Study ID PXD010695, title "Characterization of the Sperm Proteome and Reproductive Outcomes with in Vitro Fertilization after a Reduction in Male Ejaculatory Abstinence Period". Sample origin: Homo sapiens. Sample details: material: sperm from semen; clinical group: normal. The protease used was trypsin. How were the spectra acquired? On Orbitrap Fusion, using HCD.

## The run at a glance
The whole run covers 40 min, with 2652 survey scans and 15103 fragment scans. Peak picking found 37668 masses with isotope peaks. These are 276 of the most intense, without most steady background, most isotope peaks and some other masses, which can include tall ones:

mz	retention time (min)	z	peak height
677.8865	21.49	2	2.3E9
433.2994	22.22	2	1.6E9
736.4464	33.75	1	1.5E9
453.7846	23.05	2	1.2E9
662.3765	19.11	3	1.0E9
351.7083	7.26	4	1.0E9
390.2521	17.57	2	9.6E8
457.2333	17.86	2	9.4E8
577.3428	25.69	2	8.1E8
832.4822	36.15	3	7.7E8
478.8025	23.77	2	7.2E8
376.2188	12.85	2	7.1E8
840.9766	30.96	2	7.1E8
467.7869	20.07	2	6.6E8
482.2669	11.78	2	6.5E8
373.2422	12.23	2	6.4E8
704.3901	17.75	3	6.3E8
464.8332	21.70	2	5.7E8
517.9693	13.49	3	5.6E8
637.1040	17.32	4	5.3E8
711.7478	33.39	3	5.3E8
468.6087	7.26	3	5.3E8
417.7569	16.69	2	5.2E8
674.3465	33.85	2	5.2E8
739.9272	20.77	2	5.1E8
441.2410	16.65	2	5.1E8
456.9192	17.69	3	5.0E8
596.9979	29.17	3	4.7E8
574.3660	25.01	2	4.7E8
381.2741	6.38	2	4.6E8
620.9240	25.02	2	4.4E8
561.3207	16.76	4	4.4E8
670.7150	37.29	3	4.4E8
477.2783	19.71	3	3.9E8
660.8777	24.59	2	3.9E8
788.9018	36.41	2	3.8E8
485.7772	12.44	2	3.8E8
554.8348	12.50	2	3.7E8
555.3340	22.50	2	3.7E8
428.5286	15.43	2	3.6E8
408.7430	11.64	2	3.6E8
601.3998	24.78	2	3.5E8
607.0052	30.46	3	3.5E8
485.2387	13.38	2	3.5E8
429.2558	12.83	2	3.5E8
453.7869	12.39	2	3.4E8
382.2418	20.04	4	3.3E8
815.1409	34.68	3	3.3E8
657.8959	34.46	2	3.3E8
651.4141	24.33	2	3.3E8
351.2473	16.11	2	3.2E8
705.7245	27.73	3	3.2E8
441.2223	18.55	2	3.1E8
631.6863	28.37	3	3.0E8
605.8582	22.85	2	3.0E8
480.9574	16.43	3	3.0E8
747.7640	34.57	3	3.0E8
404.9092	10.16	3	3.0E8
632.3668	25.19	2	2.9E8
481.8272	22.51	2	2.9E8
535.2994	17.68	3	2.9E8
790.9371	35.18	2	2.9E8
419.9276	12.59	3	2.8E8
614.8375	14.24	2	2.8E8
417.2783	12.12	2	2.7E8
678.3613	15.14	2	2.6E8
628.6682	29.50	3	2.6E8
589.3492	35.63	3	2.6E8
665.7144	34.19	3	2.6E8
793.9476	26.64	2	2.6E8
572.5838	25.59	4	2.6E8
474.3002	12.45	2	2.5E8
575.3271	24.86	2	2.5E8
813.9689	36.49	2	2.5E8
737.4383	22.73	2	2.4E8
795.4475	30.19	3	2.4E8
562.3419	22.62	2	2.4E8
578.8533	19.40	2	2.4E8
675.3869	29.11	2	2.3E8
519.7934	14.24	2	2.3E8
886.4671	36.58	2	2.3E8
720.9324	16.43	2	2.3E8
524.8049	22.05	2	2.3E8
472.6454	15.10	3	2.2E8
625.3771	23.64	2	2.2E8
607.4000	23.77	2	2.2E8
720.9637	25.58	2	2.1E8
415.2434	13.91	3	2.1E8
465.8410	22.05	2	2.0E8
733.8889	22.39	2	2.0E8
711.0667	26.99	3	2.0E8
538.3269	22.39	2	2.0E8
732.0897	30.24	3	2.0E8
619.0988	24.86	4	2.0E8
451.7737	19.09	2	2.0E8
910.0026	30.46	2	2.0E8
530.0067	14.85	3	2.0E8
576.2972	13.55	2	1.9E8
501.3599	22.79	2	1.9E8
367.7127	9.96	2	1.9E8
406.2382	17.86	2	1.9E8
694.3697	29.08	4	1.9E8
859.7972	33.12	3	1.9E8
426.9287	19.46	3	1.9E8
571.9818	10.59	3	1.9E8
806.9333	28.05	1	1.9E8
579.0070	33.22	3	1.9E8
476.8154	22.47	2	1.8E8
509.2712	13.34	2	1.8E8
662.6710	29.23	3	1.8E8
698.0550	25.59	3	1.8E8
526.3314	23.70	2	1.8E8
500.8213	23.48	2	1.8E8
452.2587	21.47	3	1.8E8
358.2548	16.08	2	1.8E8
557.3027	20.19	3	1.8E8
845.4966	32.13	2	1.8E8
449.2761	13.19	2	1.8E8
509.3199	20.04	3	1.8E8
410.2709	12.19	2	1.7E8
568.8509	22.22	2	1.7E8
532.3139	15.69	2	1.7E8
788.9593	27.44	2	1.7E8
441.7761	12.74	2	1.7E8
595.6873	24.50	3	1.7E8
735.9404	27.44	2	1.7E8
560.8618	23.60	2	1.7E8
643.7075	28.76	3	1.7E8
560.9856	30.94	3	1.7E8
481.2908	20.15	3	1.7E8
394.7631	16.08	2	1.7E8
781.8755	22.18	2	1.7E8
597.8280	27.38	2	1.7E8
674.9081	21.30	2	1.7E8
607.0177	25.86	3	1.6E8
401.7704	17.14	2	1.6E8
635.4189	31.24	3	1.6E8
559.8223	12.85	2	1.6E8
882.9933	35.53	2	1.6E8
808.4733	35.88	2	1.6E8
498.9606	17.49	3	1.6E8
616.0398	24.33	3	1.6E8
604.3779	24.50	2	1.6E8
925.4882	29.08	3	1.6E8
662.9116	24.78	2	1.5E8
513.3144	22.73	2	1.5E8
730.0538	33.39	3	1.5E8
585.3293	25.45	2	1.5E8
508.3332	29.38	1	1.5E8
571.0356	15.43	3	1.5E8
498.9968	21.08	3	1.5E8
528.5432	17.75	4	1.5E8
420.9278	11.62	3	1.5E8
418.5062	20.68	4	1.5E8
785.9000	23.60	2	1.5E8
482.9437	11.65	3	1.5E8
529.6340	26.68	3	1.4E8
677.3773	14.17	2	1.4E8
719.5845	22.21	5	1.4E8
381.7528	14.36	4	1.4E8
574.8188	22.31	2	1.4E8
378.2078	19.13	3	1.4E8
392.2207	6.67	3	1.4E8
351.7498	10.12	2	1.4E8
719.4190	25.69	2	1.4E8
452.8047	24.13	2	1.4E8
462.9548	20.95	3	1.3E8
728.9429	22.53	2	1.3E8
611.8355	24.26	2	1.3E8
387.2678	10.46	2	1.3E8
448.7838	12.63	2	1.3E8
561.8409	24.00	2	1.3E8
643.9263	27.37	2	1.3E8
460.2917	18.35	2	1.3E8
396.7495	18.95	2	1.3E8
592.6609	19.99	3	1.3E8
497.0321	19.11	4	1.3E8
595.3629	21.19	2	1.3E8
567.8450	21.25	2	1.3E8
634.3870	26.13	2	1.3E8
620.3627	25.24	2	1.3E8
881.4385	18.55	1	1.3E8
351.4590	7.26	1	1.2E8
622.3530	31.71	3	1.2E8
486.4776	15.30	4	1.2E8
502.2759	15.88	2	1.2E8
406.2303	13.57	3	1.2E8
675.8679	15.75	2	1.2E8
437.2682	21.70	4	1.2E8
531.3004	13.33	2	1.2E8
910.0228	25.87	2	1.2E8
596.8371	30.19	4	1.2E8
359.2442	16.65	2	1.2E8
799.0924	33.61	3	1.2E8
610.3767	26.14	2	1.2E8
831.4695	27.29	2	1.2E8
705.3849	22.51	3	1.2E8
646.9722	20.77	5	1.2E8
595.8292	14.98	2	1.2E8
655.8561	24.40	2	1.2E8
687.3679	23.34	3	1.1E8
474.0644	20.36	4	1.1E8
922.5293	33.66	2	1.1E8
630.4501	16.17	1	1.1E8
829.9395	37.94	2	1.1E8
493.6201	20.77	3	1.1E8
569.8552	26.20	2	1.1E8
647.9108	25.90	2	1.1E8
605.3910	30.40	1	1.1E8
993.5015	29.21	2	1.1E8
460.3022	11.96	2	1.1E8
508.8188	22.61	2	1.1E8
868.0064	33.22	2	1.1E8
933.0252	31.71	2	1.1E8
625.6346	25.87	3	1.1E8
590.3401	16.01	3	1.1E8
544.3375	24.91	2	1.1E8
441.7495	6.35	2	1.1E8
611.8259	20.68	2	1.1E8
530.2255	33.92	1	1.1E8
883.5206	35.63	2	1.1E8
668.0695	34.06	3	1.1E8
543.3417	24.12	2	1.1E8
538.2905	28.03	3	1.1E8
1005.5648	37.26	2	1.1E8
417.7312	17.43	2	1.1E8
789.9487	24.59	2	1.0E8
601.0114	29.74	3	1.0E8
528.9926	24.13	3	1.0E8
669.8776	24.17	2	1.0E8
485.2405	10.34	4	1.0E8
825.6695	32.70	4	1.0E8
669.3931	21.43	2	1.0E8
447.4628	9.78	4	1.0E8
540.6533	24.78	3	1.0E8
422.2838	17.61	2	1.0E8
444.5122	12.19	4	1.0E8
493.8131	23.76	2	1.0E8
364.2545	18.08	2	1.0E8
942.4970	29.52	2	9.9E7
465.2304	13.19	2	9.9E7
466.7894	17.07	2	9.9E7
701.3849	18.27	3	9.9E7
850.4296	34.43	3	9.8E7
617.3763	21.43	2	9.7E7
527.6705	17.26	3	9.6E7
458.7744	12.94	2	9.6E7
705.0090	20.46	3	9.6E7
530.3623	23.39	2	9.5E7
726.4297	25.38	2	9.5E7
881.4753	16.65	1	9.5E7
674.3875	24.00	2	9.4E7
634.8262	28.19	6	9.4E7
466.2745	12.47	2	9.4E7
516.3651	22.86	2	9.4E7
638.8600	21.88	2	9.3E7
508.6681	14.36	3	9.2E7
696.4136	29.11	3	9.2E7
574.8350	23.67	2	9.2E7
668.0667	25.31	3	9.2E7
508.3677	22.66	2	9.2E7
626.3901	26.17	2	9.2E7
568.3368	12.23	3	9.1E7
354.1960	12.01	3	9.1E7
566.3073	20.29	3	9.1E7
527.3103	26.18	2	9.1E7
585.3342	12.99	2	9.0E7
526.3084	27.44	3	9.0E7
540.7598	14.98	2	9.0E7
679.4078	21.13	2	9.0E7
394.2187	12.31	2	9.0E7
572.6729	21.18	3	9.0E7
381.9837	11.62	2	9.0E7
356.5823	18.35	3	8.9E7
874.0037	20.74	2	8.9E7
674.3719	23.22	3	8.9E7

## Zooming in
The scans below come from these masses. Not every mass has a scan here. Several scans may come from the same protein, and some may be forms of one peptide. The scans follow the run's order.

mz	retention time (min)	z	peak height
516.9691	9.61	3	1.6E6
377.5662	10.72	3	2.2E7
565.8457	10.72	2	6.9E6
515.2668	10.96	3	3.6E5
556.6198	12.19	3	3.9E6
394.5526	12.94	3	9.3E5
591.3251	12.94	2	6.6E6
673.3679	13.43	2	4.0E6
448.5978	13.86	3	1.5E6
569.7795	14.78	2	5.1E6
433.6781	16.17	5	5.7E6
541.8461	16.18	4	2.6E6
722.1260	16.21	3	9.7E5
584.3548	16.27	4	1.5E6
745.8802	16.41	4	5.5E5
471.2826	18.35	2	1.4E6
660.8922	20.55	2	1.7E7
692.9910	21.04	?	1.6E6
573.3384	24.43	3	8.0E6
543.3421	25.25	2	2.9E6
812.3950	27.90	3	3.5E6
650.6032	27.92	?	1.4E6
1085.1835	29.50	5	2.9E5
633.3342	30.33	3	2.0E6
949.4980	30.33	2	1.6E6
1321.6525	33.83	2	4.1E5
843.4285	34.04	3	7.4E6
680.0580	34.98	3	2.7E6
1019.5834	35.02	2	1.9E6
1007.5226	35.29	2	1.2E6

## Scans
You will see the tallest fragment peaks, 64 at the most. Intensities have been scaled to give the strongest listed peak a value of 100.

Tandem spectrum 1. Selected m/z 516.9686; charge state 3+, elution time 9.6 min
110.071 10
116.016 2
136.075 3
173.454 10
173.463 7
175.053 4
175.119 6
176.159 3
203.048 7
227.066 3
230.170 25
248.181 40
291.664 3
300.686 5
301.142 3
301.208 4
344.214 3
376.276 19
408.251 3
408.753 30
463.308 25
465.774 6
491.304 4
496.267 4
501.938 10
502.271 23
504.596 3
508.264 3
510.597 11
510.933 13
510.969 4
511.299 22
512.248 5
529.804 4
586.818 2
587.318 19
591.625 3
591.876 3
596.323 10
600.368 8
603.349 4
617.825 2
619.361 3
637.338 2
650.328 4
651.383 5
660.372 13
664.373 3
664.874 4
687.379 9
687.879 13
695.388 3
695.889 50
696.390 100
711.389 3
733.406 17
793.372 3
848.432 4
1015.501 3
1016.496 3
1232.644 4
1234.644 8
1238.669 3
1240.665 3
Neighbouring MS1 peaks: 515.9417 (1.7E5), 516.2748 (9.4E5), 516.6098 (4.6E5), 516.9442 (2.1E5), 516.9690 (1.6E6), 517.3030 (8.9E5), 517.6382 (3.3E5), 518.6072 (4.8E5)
Proposed peptide: (+229.16)-NK(+229.16)DNQDK(+229.16)
Assignment confidence: 99%
Annotation:
230.17 cleaved tag
344.21 b1
376.28 y1
408.75 b3^2+
465.77 b4^2+
491.30 y2
510.97 prec-18^3+
511.30 prec-17^3+
529.80 b5^2+
587.32 b6^2+
603.35 y6^2+
619.36 y3
733.41 y4
848.43 y5

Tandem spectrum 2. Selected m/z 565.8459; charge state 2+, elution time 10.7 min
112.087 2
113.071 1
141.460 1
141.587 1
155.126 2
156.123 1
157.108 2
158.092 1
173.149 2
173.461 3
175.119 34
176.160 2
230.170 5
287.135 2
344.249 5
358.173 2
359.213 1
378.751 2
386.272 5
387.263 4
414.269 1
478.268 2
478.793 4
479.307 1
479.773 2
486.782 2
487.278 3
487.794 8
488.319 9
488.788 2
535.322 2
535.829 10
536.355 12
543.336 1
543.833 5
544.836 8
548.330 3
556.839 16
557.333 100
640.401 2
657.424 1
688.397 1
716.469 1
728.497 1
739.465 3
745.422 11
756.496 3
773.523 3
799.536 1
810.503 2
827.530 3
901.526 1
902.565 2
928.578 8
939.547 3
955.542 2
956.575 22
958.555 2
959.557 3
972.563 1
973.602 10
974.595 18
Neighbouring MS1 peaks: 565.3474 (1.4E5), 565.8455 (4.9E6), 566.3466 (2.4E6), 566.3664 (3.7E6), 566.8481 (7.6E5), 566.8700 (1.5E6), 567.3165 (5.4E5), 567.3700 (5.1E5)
Proposed peptide: (+229.16)-RGTLVAER
Assignment confidence: 99%
Annotation:
112.09 immonium R-17
157.11 y1-18
158.09 y1-17
175.12 y1
230.17 cleaved tag
287.14 y2-17
358.17 y3-17
378.75 b5^2+
386.27 b1
414.27 b6^2+
478.79 b7^2+
556.84 prec-18^2+
557.33 prec-17^2+
640.40 b4-17
657.42 b4
688.40 y6
728.50 a5
739.47 b5-17
745.42 y7
756.50 b5
799.54 a6
810.50 b6-17
827.53 b6
928.58 a7
939.55 b7-17
956.58 b7

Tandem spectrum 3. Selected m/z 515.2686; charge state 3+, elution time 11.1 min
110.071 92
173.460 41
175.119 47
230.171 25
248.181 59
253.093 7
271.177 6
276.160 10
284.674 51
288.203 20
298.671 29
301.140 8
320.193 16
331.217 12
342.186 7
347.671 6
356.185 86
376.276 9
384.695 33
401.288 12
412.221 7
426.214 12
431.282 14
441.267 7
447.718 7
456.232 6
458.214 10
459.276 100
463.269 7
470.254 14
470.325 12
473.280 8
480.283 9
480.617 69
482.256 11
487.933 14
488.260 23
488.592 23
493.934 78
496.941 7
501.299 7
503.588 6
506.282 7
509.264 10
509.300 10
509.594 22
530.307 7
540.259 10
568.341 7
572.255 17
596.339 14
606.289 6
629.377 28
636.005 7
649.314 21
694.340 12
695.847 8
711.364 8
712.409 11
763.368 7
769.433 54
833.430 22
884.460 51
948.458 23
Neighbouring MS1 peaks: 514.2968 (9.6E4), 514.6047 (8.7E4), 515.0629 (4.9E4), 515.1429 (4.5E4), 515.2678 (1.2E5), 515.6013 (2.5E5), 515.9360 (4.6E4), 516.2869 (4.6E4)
Proposed peptide: (+229.16)-TQHN(+0.98)GM(+15.99)NNIIR
Assignment confidence: 99%
Annotation:
110.07 immonium H
175.12 y1
230.17 cleaved tag
253.09 internal-HN(+0.98)
271.18 y2-17
288.20 y2
298.67 b3^2+
331.22 b1
347.67 b4-17^2+
356.19 b4^2+
384.70 b5^2+
401.29 y3
431.28 a2
441.27 b2-18
458.21 b6^2+
459.28 b2
493.93 prec-64^3+
509.26 prec-18^3+
509.59 prec-17^3+
568.34 a3
572.26 b8^2+
596.34 b3
629.38 y5
694.34 b4-17
711.36 b4
712.41 y6-64
769.43 y7-64
833.43 y7
884.46 y8-64
948.46 y8

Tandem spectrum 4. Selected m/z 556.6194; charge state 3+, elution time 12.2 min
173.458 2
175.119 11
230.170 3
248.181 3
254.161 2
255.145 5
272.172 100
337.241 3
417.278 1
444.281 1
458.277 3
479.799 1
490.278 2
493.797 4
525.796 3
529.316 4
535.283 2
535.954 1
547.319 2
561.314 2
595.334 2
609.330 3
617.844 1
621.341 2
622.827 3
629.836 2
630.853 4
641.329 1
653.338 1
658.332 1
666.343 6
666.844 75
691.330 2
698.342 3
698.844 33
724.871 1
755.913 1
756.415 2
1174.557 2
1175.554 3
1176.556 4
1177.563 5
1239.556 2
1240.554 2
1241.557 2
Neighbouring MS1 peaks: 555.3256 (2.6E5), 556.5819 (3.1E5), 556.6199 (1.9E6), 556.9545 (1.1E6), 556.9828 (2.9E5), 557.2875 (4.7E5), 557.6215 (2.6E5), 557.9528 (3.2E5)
Proposed peptide: (+229.16)-K(+229.16)NMM(+15.99)AAC(+57.02)DPR
Assignment confidence: 55%
Close rivals: (+229.16)-K(+229.16)NM(+15.99)MAAC(+57.02)DPR (45%)
Localization is not certain.
Annotation (top candidate):
175.12 y1
230.17 cleaved tag
254.16 y2-18
255.15 y2-17
272.17 y2
490.28 b4^2+
525.80 b5^2+
535.28 prec-64^3+
561.31 b6^2+
641.33 b7^2+
698.84 b8^2+

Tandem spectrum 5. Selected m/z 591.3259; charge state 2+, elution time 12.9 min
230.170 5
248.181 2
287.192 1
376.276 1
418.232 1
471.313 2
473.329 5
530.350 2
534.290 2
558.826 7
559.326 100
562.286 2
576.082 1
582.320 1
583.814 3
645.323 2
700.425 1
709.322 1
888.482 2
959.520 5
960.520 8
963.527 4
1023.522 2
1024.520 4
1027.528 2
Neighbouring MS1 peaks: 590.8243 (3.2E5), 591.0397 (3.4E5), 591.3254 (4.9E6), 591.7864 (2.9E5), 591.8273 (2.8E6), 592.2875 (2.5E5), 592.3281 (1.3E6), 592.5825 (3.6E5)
Proposed peptide: (+229.16)-GMGSM(+15.99)PK(+229.16)
Assignment confidence: 90%
Annotation:
230.17 cleaved tag
287.19 b1
376.28 y1
418.23 b2
473.33 y2
534.29 a4
559.33 prec-64^2+
562.29 b4
582.32 prec-18^2+
645.32 b5-64
709.32 b5

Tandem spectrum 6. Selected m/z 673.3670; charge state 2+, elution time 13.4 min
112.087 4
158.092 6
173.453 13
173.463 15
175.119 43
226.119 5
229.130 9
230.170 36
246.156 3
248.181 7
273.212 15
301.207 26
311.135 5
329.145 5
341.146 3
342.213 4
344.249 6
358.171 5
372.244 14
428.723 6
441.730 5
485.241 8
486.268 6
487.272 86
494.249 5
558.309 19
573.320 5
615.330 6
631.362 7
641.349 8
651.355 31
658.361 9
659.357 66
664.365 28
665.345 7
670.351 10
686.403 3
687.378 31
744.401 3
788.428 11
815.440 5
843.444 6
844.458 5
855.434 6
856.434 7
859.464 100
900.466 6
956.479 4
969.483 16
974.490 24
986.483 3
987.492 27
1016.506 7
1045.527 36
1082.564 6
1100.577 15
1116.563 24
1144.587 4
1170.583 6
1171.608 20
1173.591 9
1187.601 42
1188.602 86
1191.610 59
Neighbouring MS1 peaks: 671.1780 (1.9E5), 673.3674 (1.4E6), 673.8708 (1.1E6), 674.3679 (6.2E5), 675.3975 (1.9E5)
Proposed peptide: (+229.16)-AADATPSGSLAR
Assignment confidence: 99%
Annotation:
112.09 immonium R-17
158.09 y1-17
175.12 y1
229.13 y2-17
230.17 cleaved tag
246.16 y2
273.21 a1
301.21 b1
329.15 internal-PSGS
342.21 y3-17
344.25 a2
372.24 b2
486.27 y5-17
487.27 b3
558.31 b4
631.36 a5
641.35 b5-18
659.36 b5
664.37 prec-18^2+
670.35 y7-17
687.38 y7
788.43 y8
843.44 b7
859.46 y9
900.47 b8
956.48 y10-18
969.48 b9-18
974.49 y10
987.49 b9
1045.53 y11
1082.56 b10-18
1100.58 b10
1171.61 b11

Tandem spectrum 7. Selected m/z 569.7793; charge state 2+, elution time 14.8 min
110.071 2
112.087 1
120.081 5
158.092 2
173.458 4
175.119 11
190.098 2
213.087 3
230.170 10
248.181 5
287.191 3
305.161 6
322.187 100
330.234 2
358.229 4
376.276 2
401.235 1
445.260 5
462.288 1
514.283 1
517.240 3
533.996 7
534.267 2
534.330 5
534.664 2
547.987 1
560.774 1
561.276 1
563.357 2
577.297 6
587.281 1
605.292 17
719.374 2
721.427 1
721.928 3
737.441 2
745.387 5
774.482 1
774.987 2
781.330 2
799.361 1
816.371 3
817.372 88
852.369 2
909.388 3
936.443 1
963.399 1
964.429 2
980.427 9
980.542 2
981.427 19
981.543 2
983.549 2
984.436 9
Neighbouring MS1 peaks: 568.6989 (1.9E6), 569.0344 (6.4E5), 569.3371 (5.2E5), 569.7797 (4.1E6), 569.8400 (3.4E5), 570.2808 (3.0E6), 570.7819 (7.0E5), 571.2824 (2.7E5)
Proposed peptide: (+229.16)-GASC(+57.02)PDFR
Assignment confidence: 99%
Annotation:
112.09 immonium R-17
120.08 immonium F
158.09 y1-17
175.12 y1
213.09 internal-PD
230.17 cleaved tag
287.19 b1
305.16 y2-17
322.19 y2
330.23 a2
358.23 b2
445.26 b3
517.24 y4-17
534.27 y4
560.77 prec-18^2+
561.28 prec-18^2+ isotope
577.30 a4
587.28 b4-18
605.29 b4
781.33 y6
799.36 b6-18
817.37 b6
852.37 y7

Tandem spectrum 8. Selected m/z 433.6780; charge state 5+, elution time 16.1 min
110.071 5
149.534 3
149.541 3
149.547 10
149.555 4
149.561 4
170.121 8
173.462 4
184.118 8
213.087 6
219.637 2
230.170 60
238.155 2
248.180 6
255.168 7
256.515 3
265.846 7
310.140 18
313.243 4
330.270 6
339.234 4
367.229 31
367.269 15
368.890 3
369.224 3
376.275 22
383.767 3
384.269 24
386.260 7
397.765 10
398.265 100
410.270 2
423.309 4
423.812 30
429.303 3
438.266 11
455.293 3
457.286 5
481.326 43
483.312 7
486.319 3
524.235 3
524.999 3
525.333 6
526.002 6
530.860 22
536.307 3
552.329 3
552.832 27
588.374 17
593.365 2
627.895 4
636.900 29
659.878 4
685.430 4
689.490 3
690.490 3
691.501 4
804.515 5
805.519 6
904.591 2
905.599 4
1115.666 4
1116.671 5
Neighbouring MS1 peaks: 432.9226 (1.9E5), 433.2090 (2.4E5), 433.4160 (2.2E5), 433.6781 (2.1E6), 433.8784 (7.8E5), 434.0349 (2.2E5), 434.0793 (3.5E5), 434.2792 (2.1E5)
Proposed peptide: (+229.16)-HAK(+229.16)PPDVDLK(+229.16)K(+229.16)
Assignment confidence: 99%
Annotation:
110.07 immonium H
184.12 b1^2+
213.09 internal-PD
219.64 b2^2+
230.17 cleaved tag
265.85 b3^3+
310.14 internal-PPD
339.23 a1
367.23 b1
367.27 y2^2+
368.89 b6^3+
369.22 b6^3+ isotope
376.28 y1
398.27 b3^2+
410.27 a2
423.81 y3^2+
429.30 internal-AK(+229.16)
438.27 b2
457.29 y8^3+
481.33 y4^2+
524.24 internal-PPDVD
530.86 y5^2+
552.83 b6^2+
588.37 y6^2+
593.37 b7-18^2+
627.90 y7-18^2+
636.90 y7^2+
659.88 b8^2+
685.43 y8^2+

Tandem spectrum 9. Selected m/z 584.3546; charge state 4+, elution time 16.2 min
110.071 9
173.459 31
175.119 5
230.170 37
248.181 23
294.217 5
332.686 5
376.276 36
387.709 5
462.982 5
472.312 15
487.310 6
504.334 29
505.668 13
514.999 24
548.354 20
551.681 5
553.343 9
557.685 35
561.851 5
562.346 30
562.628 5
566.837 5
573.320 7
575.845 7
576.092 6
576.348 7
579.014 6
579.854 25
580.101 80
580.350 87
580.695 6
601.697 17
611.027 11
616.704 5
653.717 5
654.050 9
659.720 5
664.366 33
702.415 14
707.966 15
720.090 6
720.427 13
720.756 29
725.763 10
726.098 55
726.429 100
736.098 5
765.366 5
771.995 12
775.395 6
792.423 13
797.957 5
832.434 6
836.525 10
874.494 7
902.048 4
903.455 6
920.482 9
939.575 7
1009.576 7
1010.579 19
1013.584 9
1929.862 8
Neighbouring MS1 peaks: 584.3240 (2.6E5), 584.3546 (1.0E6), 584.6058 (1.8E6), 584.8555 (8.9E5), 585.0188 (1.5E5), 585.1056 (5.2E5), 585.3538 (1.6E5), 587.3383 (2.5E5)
Proposed peptide: (+229.16)-K(+229.16)VEK(+229.16)LEQQC(+57.02)QK(+229.16)
Assignment confidence: 99%
Annotation:
230.17 cleaved tag
294.22 b1^2+
332.69 y3^2+
376.28 y1
472.31 b6^3+
487.31 y2-17
504.33 y2
515.00 b7^3+
557.69 b8^3+
579.85 prec-18^4+
580.10 prec-17^4+
580.35 prec-17^4+ isotope
611.03 b9^3+
653.72 b10^3+
654.05 b10^3+ isotope
664.37 y3
707.97 b6^2+
772.00 b7^2+
775.40 y4-17
792.42 y4
874.49 y10^2+
903.46 y5-17
920.48 y5

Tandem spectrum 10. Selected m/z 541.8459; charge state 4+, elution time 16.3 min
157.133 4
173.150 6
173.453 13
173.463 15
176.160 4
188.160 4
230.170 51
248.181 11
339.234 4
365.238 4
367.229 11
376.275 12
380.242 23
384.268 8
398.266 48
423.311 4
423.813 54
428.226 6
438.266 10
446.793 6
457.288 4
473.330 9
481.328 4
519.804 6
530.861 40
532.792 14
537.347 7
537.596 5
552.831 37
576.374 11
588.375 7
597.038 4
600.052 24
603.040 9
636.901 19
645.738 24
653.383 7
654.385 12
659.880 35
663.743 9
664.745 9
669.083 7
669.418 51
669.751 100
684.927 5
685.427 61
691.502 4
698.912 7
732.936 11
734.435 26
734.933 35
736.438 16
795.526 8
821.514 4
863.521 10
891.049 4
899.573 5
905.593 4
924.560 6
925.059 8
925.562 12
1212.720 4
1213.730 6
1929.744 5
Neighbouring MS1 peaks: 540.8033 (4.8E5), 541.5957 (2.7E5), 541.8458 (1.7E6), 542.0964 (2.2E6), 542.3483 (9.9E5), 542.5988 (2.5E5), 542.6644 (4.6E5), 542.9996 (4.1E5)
Same neutral mass as scan 8, in a different charge state and at about the same time. Recurring here: scan 8's y1, y3^2+, y4^2+, y5^2+, y6^2+, y7^2+, y8^2+ and y8^3+.
Proposed peptide: (+229.16)-HAK(+229.16)PPDVDLK(+229.16)K(+229.16)
Assignment confidence: 99%
Annotation:
230.17 cleaved tag
339.23 a1
367.23 b1
376.28 y1
398.27 b3^2+
423.81 y3^2+
438.27 b2
446.79 b4^2+
457.29 y8^3+
481.33 y4^2+
530.86 y5^2+
537.35 prec-18^4+
537.60 prec-17^4+
552.83 b6^2+
576.37 y9^3+
588.38 y6^2+
597.04 b10^3+
600.05 y10^3+
636.90 y7^2+
659.88 b8^2+
685.43 y8^2+
795.53 b3
899.57 y10^2+

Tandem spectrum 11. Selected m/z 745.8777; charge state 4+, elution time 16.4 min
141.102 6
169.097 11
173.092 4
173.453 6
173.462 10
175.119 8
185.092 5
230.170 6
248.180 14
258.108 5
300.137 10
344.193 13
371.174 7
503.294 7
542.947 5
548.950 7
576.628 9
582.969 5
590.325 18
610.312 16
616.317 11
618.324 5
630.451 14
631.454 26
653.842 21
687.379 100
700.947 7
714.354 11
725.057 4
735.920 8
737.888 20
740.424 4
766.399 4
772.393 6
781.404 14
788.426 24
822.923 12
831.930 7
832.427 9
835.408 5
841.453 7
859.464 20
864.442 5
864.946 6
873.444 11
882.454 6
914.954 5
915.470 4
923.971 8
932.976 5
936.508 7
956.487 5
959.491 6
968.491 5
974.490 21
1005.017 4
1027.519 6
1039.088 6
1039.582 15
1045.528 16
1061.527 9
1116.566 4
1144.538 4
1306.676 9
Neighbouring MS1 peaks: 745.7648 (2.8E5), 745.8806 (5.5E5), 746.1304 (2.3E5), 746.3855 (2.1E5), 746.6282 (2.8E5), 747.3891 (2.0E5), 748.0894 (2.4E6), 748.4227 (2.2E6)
Against scan 6, this peptide measures about 1634.76 Da heavier. Recurring here: scan 6's y1, y7, y8, y9, y10 and y11.
Proposed peptide: (+229.16)-PAMAPGSSHLGAPASTTTAADATPSGSLAR
Assignment confidence: 99%
Annotation:
141.10 internal-AP-28
169.10 internal-AP
173.09 internal-TA
175.12 y1
185.09 internal-PS
230.17 cleaved tag
258.11 internal-AAD
300.14 internal-MAP
344.19 y7^2+
371.17 internal-AMAP
503.29 y5
590.33 y6
618.32 b11^2+
653.84 b12^2+
687.38 y7
737.89 b14^2+
772.39 b15-18^2+
781.40 b15^2+
788.43 y8
822.92 b16-18^2+
831.93 b16^2+
832.43 b16^2+ isotope
859.46 y9
873.44 y19^2+
882.45 b17^2+
923.97 b18-18^2+
932.98 b18^2+
956.49 y10-18
959.49 b19-18^2+
968.49 b19^2+
974.49 y10
1027.52 y11-18
1045.53 y11
1061.53 b21^2+
1116.57 y12
1306.68 b12

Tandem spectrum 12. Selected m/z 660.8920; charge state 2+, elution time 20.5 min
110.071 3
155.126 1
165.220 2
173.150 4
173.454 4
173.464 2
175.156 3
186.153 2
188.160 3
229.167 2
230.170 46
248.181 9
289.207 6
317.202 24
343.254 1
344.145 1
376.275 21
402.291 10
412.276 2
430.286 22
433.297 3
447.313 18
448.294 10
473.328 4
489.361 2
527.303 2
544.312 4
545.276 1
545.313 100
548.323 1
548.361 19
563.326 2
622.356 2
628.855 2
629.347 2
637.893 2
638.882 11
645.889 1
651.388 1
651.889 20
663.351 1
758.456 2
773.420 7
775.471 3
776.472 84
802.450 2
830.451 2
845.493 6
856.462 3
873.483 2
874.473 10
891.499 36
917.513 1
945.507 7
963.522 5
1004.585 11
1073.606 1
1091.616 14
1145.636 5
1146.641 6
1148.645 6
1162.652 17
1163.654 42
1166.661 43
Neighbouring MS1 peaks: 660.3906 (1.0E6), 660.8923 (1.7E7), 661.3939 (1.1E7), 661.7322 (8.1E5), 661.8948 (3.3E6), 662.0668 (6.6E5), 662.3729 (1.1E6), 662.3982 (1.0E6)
Proposed peptide: (+229.16)-SLDIDTAK(+229.16)
Assignment confidence: 99%
Annotation:
230.17 cleaved tag
289.21 a1
317.20 b1
344.15 internal-DID
376.28 y1
402.29 a2
412.28 b2-18
430.29 b2
447.31 y2
527.30 b3-18
545.31 b3
548.36 y3
651.89 prec-18^2+
758.46 y5-18
773.42 b5
776.47 y5
856.46 b6-18
873.48 y6-18
874.47 b6
891.50 y6
917.51 a7
945.51 b7
1004.59 y7

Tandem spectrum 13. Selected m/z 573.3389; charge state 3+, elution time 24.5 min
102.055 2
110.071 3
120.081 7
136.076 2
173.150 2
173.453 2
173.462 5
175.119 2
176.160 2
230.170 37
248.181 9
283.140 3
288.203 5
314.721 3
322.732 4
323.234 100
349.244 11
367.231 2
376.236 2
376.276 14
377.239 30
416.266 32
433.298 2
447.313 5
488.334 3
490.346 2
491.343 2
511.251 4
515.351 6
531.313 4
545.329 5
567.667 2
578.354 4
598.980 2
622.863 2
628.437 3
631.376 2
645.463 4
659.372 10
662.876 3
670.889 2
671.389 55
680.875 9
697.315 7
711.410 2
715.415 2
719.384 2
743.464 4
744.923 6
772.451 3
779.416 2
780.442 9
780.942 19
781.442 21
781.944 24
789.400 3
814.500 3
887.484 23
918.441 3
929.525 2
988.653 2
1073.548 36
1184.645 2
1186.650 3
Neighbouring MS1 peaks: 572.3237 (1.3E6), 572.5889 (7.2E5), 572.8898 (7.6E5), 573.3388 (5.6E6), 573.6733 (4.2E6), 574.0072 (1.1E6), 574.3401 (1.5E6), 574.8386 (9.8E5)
Proposed peptide: (+229.16)-FPGQLN(+0.98)ADLRK(+229.16)
Assignment confidence: 99%
Annotation:
120.08 immonium F
230.17 cleaved tag
283.14 internal-PGQ
314.72 y3-17^2+
323.23 y3^2+
349.24 a1
376.28 y1
377.24 b1
416.27 y5^2+
511.25 internal-PGQLN(+0.98)
515.35 y2-17
531.31 b3
567.67 prec-17^3+
622.86 y9^2+
628.44 y3-17
631.38 a4
645.46 y3
659.37 b4
671.39 y10^2+
743.46 y4-17
772.45 b5
814.50 y5-17
887.48 b6
929.53 y6-17
1073.55 b8

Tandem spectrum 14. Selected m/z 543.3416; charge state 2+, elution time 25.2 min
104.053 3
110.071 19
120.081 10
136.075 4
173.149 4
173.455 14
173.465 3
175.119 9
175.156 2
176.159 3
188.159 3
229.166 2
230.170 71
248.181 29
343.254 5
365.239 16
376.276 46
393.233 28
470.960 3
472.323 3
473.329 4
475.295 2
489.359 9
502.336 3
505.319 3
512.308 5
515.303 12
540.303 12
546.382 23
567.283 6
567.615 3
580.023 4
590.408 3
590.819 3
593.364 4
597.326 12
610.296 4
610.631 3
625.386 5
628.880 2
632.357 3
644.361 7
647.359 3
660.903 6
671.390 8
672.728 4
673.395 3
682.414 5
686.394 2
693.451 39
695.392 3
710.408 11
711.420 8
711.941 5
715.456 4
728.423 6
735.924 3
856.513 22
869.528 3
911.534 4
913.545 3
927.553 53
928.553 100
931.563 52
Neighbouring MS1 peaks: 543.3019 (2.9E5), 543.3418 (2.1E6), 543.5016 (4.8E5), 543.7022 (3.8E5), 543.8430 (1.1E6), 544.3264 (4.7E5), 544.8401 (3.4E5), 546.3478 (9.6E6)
Proposed peptide: no confident match

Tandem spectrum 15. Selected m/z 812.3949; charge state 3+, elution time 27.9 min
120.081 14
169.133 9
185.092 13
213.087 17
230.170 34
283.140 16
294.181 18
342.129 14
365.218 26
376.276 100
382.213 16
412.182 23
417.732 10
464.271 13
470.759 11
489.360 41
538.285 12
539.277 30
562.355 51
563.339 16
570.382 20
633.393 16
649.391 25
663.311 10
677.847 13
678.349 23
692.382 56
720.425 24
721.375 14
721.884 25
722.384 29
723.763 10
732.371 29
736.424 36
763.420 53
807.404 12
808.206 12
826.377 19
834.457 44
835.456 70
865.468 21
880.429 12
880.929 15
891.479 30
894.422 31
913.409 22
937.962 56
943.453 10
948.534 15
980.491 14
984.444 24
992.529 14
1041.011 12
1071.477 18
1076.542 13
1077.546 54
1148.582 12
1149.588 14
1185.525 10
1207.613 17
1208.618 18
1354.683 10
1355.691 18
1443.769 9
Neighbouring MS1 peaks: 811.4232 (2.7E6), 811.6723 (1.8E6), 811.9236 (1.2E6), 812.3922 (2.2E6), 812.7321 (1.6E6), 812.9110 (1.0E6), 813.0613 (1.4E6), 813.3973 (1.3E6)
Proposed peptide: (+229.16)-WC(+57.02)SYSASNNSTIDSAWK(+229.16)
Assignment confidence: 99%
Annotation:
230.17 cleaved tag
376.28 y1
562.36 y2
633.39 y3
663.31 b3
720.43 y4
826.38 b4
835.46 y5
913.41 b5
948.53 y6
984.44 b6
1071.48 b7
1185.53 b8

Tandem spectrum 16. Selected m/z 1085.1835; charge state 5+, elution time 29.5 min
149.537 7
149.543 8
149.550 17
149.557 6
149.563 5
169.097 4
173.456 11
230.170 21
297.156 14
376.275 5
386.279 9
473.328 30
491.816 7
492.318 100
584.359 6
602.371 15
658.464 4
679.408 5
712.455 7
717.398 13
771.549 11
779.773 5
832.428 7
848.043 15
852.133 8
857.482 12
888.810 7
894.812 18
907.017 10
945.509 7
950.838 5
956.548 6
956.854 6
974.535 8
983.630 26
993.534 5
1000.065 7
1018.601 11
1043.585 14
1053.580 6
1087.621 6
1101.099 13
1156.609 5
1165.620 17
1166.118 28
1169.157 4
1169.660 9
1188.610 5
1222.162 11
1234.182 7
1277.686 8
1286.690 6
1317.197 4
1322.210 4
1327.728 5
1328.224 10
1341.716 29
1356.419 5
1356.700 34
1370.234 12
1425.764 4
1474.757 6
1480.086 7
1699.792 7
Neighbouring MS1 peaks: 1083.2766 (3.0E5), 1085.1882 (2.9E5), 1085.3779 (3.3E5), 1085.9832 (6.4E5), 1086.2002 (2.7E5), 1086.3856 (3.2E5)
Proposed peptide: (+229.16)-AK(+229.16)IPDPSAVK(+229.16)PEDWDESEPAQIEDSSVVK(+229.16)PAGWLDDEPK(+229.16) selected as M+1
Assignment confidence: 98%
Annotation:
169.10 internal-PA
230.17 cleaved tag
297.16 internal-PAQ
376.28 y1
386.28 b3^2+
473.33 y2
492.32 b5^2+
584.36 b7^2+
602.37 y3
658.46 b2
679.41 b13^3+
712.46 internal-PSAVK(+229.16)
717.40 y4
771.55 b3
779.77 b15^3+
832.43 y5
848.04 b10^2+
857.48 y11^2+
894.81 b18^3+
907.02 y12^2+
945.51 y6
950.84 b20^3+
956.55 y13^2+
983.63 b5
993.53 b21^3+
1000.07 y14^2+
1018.60 b13^2+
1043.59 y15^2+
1101.10 y16^2+
1156.61 y17-18^2+
1165.62 y17^2+
1166.12 y17^2+ isotope
1169.16 b15^2+
1169.66 b15^2+ isotope
1188.61 y8
1222.16 y18^2+
1277.69 y19-17^2+
1341.72 b18^2+
1356.70 y10
1370.23 y21^2+
1425.76 b20^2+
1480.09 y34^3+

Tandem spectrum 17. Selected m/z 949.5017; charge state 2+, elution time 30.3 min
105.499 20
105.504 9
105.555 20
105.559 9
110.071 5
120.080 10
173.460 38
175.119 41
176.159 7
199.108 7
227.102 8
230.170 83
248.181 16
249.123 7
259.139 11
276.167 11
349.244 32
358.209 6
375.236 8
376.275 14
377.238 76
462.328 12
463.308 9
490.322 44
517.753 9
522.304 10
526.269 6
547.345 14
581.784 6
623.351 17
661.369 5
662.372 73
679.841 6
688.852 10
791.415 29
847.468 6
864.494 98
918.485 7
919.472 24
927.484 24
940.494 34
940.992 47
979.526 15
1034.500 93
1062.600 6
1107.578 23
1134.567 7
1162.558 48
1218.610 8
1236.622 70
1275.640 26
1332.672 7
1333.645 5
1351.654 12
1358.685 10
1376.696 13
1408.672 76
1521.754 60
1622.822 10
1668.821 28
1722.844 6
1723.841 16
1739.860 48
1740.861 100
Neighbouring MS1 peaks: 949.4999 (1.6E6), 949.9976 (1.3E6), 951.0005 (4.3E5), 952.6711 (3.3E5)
Proposed peptide: (+229.16)-FLGDEQDQITFVTR
Assignment confidence: 99%
Annotation:
120.08 immonium F
175.12 y1
230.17 cleaved tag
249.12 internal-TF
259.14 y2-17
276.17 y2
349.24 a1
358.21 y3-17
375.24 y3
377.24 b1
462.33 a2
490.32 b2
522.30 y4
547.35 b3
623.35 y5
662.37 b4
791.42 b5
847.47 y7-17
864.49 y7
919.47 b6
940.49 prec-18^2+
940.99 prec-17^2+
979.53 y8
1034.50 b7
1107.58 y9
1134.57 a8
1162.56 b8
1218.61 y10-18
1236.62 y10
1275.64 b9
1333.65 y11-18
1351.65 y11
1358.69 b10-18
1376.70 b10
1408.67 y12
1521.75 y13
1622.82 b12

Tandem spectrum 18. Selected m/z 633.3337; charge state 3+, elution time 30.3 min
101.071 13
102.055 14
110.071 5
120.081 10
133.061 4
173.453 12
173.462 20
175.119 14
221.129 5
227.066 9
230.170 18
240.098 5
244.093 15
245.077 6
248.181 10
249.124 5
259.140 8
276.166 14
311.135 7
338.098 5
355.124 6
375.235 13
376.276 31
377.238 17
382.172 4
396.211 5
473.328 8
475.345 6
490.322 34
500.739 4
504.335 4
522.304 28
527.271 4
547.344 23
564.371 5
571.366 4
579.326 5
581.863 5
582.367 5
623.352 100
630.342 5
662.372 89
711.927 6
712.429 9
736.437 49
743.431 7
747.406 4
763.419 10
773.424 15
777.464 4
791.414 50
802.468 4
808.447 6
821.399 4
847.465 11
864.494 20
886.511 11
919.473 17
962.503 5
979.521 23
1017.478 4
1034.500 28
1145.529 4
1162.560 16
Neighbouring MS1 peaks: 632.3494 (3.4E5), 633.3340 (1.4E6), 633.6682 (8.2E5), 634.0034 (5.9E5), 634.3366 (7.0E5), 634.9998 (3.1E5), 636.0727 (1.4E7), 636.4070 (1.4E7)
Same neutral mass as scan 17, at another charge and at about the same time. The peaks in common include scan 17's b8, y1, y2, y3, y4, y5, y7 and y8.
Proposed peptide: (+229.16)-FLGDEQDQITFVTR
Assignment confidence: 99%
Annotation:
101.07 immonium Q
102.06 immonium E
120.08 immonium F
175.12 y1
221.13 internal-TF-28
227.07 internal-DE-18
230.17 cleaved tag
244.09 internal-QD
245.08 internal-DE
249.12 internal-TF
259.14 y2-17
276.17 y2
375.24 y3
377.24 b1
490.32 b2
522.30 y4
547.34 b3
623.35 y5
662.37 b4
736.44 y6
763.42 a5
791.41 b5
847.47 y7-17
864.49 y7
919.47 b6
962.50 y8-17
979.52 y8
1017.48 b7-17
1034.50 b7
1145.53 b8-17
1162.56 b8

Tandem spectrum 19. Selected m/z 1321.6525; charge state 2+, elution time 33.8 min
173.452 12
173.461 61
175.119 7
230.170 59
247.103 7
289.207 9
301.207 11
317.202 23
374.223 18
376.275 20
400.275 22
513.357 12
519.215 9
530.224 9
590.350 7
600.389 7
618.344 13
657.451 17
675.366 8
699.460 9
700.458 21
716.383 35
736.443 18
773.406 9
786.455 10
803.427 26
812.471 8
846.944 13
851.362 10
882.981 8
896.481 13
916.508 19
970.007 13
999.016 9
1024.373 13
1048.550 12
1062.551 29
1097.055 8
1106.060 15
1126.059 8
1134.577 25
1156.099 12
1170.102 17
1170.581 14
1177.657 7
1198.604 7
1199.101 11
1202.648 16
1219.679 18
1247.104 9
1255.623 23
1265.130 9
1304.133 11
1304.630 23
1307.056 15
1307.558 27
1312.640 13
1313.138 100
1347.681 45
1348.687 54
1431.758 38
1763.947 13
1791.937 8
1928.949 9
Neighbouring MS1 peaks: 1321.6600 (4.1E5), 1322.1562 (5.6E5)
Proposed peptide: (+229.16)-SGPFGQIFRPDNFVFGQSGAGNN
Assignment confidence: 99%
Annotation:
230.17 cleaved tag
247.10 y2
289.21 a1
317.20 b1
374.22 b2
519.22 y6
590.35 a4
618.34 b4
675.37 b5
716.38 b11^2+
773.41 b12^2+
803.43 b6
846.94 b13^2+
851.36 y9
916.51 b7
970.01 b15^2+
1062.55 b17^2+
1097.06 b18-18^2+
1106.06 b18^2+
1126.06 b19-17^2+
1134.58 b19^2+
1170.10 b20^2+
1198.60 b21^2+
1199.10 b21^2+ isotope
1202.65 b9-17
1219.68 b9
1247.10 b22-17^2+
1255.62 b22^2+
1312.64 prec-18^2+
1313.14 prec-17^2+
1431.76 b11
1763.95 a14
1791.94 b14

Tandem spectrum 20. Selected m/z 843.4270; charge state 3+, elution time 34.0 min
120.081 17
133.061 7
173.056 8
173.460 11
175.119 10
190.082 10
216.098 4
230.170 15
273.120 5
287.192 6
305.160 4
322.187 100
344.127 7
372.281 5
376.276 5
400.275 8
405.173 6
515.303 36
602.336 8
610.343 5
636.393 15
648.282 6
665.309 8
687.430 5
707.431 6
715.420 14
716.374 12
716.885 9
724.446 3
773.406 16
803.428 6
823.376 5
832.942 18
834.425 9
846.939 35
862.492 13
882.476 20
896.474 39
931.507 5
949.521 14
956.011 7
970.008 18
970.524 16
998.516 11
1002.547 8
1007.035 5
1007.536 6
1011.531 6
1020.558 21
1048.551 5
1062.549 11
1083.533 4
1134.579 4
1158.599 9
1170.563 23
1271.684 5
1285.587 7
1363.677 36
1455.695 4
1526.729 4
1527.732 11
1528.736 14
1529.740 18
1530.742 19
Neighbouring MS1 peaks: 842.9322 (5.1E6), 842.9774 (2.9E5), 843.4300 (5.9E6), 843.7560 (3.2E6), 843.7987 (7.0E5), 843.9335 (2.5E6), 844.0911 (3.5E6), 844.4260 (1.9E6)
Relative to scan 19, the neutral mass is about 114.03 Da lighter. Shared peaks include that scan's b6, b12^2+, b13^2+, b15^2+, b17^2+ and b19^2+. Moved by the same mass: that scan's y6 to 405.17 (y5 here).
Proposed peptide: (+229.16)-SGPFGQIFRPDNFVFGQSGAGN
Assignment confidence: 99%
Annotation:
120.08 immonium F
133.06 y1
173.06 y2-17
190.08 y2
216.10 internal-SGA
230.17 cleaved tag
273.12 internal-GQS
405.17 y5
610.34 b9^2+
773.41 b12^2+
803.43 b6
846.94 b13^2+
896.47 b14^2+
970.01 b15^2+
998.52 b16^2+
1062.55 b17^2+
1134.58 b19^2+

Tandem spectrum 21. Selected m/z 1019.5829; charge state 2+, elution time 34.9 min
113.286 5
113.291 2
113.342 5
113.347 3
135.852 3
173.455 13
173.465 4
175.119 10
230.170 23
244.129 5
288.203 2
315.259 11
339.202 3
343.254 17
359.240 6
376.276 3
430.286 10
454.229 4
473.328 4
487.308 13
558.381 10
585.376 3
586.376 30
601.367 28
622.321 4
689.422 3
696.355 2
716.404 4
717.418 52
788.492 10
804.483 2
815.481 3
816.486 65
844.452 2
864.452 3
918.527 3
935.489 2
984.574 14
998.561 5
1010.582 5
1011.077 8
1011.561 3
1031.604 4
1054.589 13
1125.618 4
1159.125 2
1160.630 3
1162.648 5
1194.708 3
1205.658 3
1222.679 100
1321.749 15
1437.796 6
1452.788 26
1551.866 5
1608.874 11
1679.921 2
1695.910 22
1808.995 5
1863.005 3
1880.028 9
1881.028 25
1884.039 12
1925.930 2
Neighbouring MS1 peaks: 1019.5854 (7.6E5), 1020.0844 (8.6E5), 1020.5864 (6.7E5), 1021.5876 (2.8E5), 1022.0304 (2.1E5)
Proposed peptide: (+229.16)-LSGVMVPAPIQDLEALR
Assignment confidence: 99%
Annotation:
175.12 y1
230.17 cleaved tag
244.13 internal-SGV
288.20 y2
315.26 a1
339.20 internal-PIQ
343.25 b1
359.24 y3
430.29 b2
454.23 internal-PIQD
487.31 b3
558.38 a4
586.38 b4
601.37 y5
622.32 internal-PAPIQD
689.42 a5
696.36 internal-PIQDLE
717.42 b5
788.49 a6
816.49 b6
844.45 y7
984.57 b8
1010.58 prec-18^2+
1011.08 prec-17^2+
1054.59 y9
1125.62 y10
1194.71 b10
1205.66 y11-17
1222.68 y11
1321.75 y12
1437.80 b12
1452.79 y13
1551.87 y14
1608.87 y15
1679.92 b14
1695.91 y16

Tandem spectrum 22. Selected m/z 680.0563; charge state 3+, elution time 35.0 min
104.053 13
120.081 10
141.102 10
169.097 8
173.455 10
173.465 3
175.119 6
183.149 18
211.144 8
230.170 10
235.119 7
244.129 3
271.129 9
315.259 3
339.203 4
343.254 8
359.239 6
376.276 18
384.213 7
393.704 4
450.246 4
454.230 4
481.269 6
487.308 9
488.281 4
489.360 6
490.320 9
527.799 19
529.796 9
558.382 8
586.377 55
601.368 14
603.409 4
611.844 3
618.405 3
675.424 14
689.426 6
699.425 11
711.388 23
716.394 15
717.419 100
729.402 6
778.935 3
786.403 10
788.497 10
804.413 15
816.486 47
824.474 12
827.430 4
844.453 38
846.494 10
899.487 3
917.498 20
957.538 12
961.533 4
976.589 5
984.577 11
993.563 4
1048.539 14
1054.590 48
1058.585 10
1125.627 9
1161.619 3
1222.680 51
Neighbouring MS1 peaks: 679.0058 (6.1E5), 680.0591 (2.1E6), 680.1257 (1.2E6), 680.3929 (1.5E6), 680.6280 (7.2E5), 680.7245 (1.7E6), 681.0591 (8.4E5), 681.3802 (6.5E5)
Same neutral mass as scan 21, at another charge and at about the same time. The peaks in common include that scan's b8, y1, y3, y5, y7, y9, y10 and y11.
Proposed peptide: (+229.16)-LSGVMVPAPIQDLEALR
Assignment confidence: 99%
Annotation:
104.05 immonium M
141.10 internal-PA-28
169.10 internal-PA
175.12 y1
183.15 internal-PI-28
211.14 internal-PI
230.17 cleaved tag
244.13 internal-SGV
315.26 a1
339.20 internal-PIQ
343.25 b1
359.24 y3
454.23 internal-PIQD
487.31 b3
488.28 y4
527.80 y9^2+
558.38 a4
586.38 b4
601.37 y5
611.84 y11^2+
689.43 a5
716.39 y6
717.42 b5
816.49 b6
827.43 y7-17
844.45 y7
957.54 y8
984.58 b8
1054.59 y9
1125.63 y10
1222.68 y11

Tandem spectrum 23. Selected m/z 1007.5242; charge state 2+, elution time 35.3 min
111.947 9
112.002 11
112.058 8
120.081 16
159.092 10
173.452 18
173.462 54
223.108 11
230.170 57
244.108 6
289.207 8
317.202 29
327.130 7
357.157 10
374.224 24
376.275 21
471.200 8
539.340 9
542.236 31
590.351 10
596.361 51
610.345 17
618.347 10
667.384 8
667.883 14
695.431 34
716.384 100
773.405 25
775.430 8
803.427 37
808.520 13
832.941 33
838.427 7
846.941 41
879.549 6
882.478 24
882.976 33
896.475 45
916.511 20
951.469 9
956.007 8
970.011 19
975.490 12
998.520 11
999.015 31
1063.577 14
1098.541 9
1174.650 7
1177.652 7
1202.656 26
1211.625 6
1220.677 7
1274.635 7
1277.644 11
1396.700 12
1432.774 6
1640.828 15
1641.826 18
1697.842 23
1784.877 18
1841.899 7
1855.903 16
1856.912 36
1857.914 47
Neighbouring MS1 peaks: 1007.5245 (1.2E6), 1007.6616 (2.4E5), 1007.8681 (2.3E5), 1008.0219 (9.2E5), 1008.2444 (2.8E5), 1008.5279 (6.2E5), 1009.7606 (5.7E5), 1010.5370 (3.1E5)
Against scan 20, this peptide measures about 514.23 Da lighter. The peaks in common include scan 20's b6, b9^2+, b12^2+, b13^2+, b14^2+ and b15^2+.
Proposed peptide: (+229.16)-SGPFGQIFRPDNFVFG
Assignment confidence: 99%
Annotation:
120.08 immonium F
223.11 y2
230.17 cleaved tag
289.21 a1
317.20 b1
327.13 internal-PDN
374.22 b2
590.35 a4
610.35 b9^2+
618.35 b4
716.38 b11^2+
773.41 b12^2+
775.43 a6
803.43 b6
838.43 b13-17^2+
846.94 b13^2+
896.48 b14^2+
916.51 b7
951.47 y8
970.01 b15^2+
998.52 prec-18^2+
999.02 prec-17^2+
1063.58 b8
1098.54 y9
1202.66 b9-17
1211.63 y10
1396.70 y12
1640.83 y14
1641.83 y14 isotope
1697.84 y15

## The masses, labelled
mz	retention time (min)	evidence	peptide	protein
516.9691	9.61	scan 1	(+229.16)-NK(+229.16)DNQDK(+229.16)	ATXN10
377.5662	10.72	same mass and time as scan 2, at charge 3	(+229.16)-RGTLVAER	CORO1B
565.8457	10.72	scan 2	(+229.16)-RGTLVAER	CORO1B
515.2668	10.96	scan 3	(+229.16)-TQHN(+0.98)GM(+15.99)NNIIR	HUWE1
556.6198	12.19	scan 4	(+229.16)-K(+229.16)NMM(+15.99)AAC(+57.02)DPR (site uncertain)	TUBB4B (or a close relative)
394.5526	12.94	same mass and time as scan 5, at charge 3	(+229.16)-GMGSM(+15.99)PK(+229.16)	CORO1B
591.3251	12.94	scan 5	(+229.16)-GMGSM(+15.99)PK(+229.16)	CORO1B
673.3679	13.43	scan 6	(+229.16)-AADATPSGSLAR	CORO1B
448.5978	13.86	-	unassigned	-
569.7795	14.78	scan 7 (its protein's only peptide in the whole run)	(+229.16)-GASC(+57.02)PDFR	FAM98C (rests on one peptide)
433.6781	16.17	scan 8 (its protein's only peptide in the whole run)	(+229.16)-HAK(+229.16)PPDVDLK(+229.16)K(+229.16)	CLGN (rests on one peptide)
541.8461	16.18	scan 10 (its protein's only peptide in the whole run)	(+229.16)-HAK(+229.16)PPDVDLK(+229.16)K(+229.16)	CLGN (rests on one peptide)
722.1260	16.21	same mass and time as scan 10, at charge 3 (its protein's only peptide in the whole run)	(+229.16)-HAK(+229.16)PPDVDLK(+229.16)K(+229.16)	CLGN (rests on one peptide)
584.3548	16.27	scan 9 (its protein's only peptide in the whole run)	(+229.16)-K(+229.16)VEK(+229.16)LEQQC(+57.02)QK(+229.16)	EXOC5 (rests on one peptide)
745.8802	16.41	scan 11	(+229.16)-PAMAPGSSHLGAPASTTTAADATPSGSLAR	CORO1B
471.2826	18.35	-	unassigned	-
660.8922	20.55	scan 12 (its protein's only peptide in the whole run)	(+229.16)-SLDIDTAK(+229.16)	DCUN1D5 (rests on one peptide)
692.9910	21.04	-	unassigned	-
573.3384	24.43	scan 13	(+229.16)-FPGQLN(+0.98)ADLRK(+229.16)	TUBB4B (or a close relative)
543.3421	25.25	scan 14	unassigned	-
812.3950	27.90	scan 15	(+229.16)-WC(+57.02)SYSASNNSTIDSAWK(+229.16)	HUWE1
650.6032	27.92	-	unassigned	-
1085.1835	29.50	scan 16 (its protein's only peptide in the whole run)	(+229.16)-AK(+229.16)IPDPSAVK(+229.16)PEDWDESEPAQIEDSSVVK(+229.16)PAGWLDDEPK(+229.16) selected as M+1	CLGN (rests on one peptide)
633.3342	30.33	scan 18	(+229.16)-FLGDEQDQITFVTR	HUWE1
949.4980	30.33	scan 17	(+229.16)-FLGDEQDQITFVTR	HUWE1
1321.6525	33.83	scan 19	(+229.16)-SGPFGQIFRPDNFVFGQSGAGNN	TUBB4B (or a close relative)
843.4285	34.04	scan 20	(+229.16)-SGPFGQIFRPDNFVFGQSGAGN	TUBB4B (or a close relative)
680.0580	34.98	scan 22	(+229.16)-LSGVMVPAPIQDLEALR	ATXN10
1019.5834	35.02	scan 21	(+229.16)-LSGVMVPAPIQDLEALR	ATXN10
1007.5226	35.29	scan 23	(+229.16)-SGPFGQIFRPDNFVFG	TUBB4B (or a close relative)

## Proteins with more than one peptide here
- Scans 1, 21 and 22: 2 peptides of Ataxin-10 (ATXN10, Q9UBB4). These scans cover residues 11-27 and 385-391 of its 475 residues.
- Scans 2, 5, 6 and 11: 4 peptides of Coronin-1B (CORO1B, Q9BR76). These scans cover residues 207-214, 318-324 and 417-446 of its 489 residues.
- Scans 3, 15, 17 and 18: 3 peptides of E3 ubiquitin-protein ligase HUWE1 (HUWE1, Q7Z6Z7). These scans cover residues 418-431, 1627-1643 and 2204-2214 of its 4374 residues.
- Scans 4, 13, 19, 20 and 23: 5 peptides of Tubulin beta-4B chain (TUBB4B, P68371). These scans cover residues 78-100, 242-252 and 297-306 of its 445 residues. Each could also come from a close relative.
- Scans 8, 10 and 16: 2 peptides of Calmegin (CLGN, O14967). These scans cover residues 209-219 and 282-320 of its 610 residues.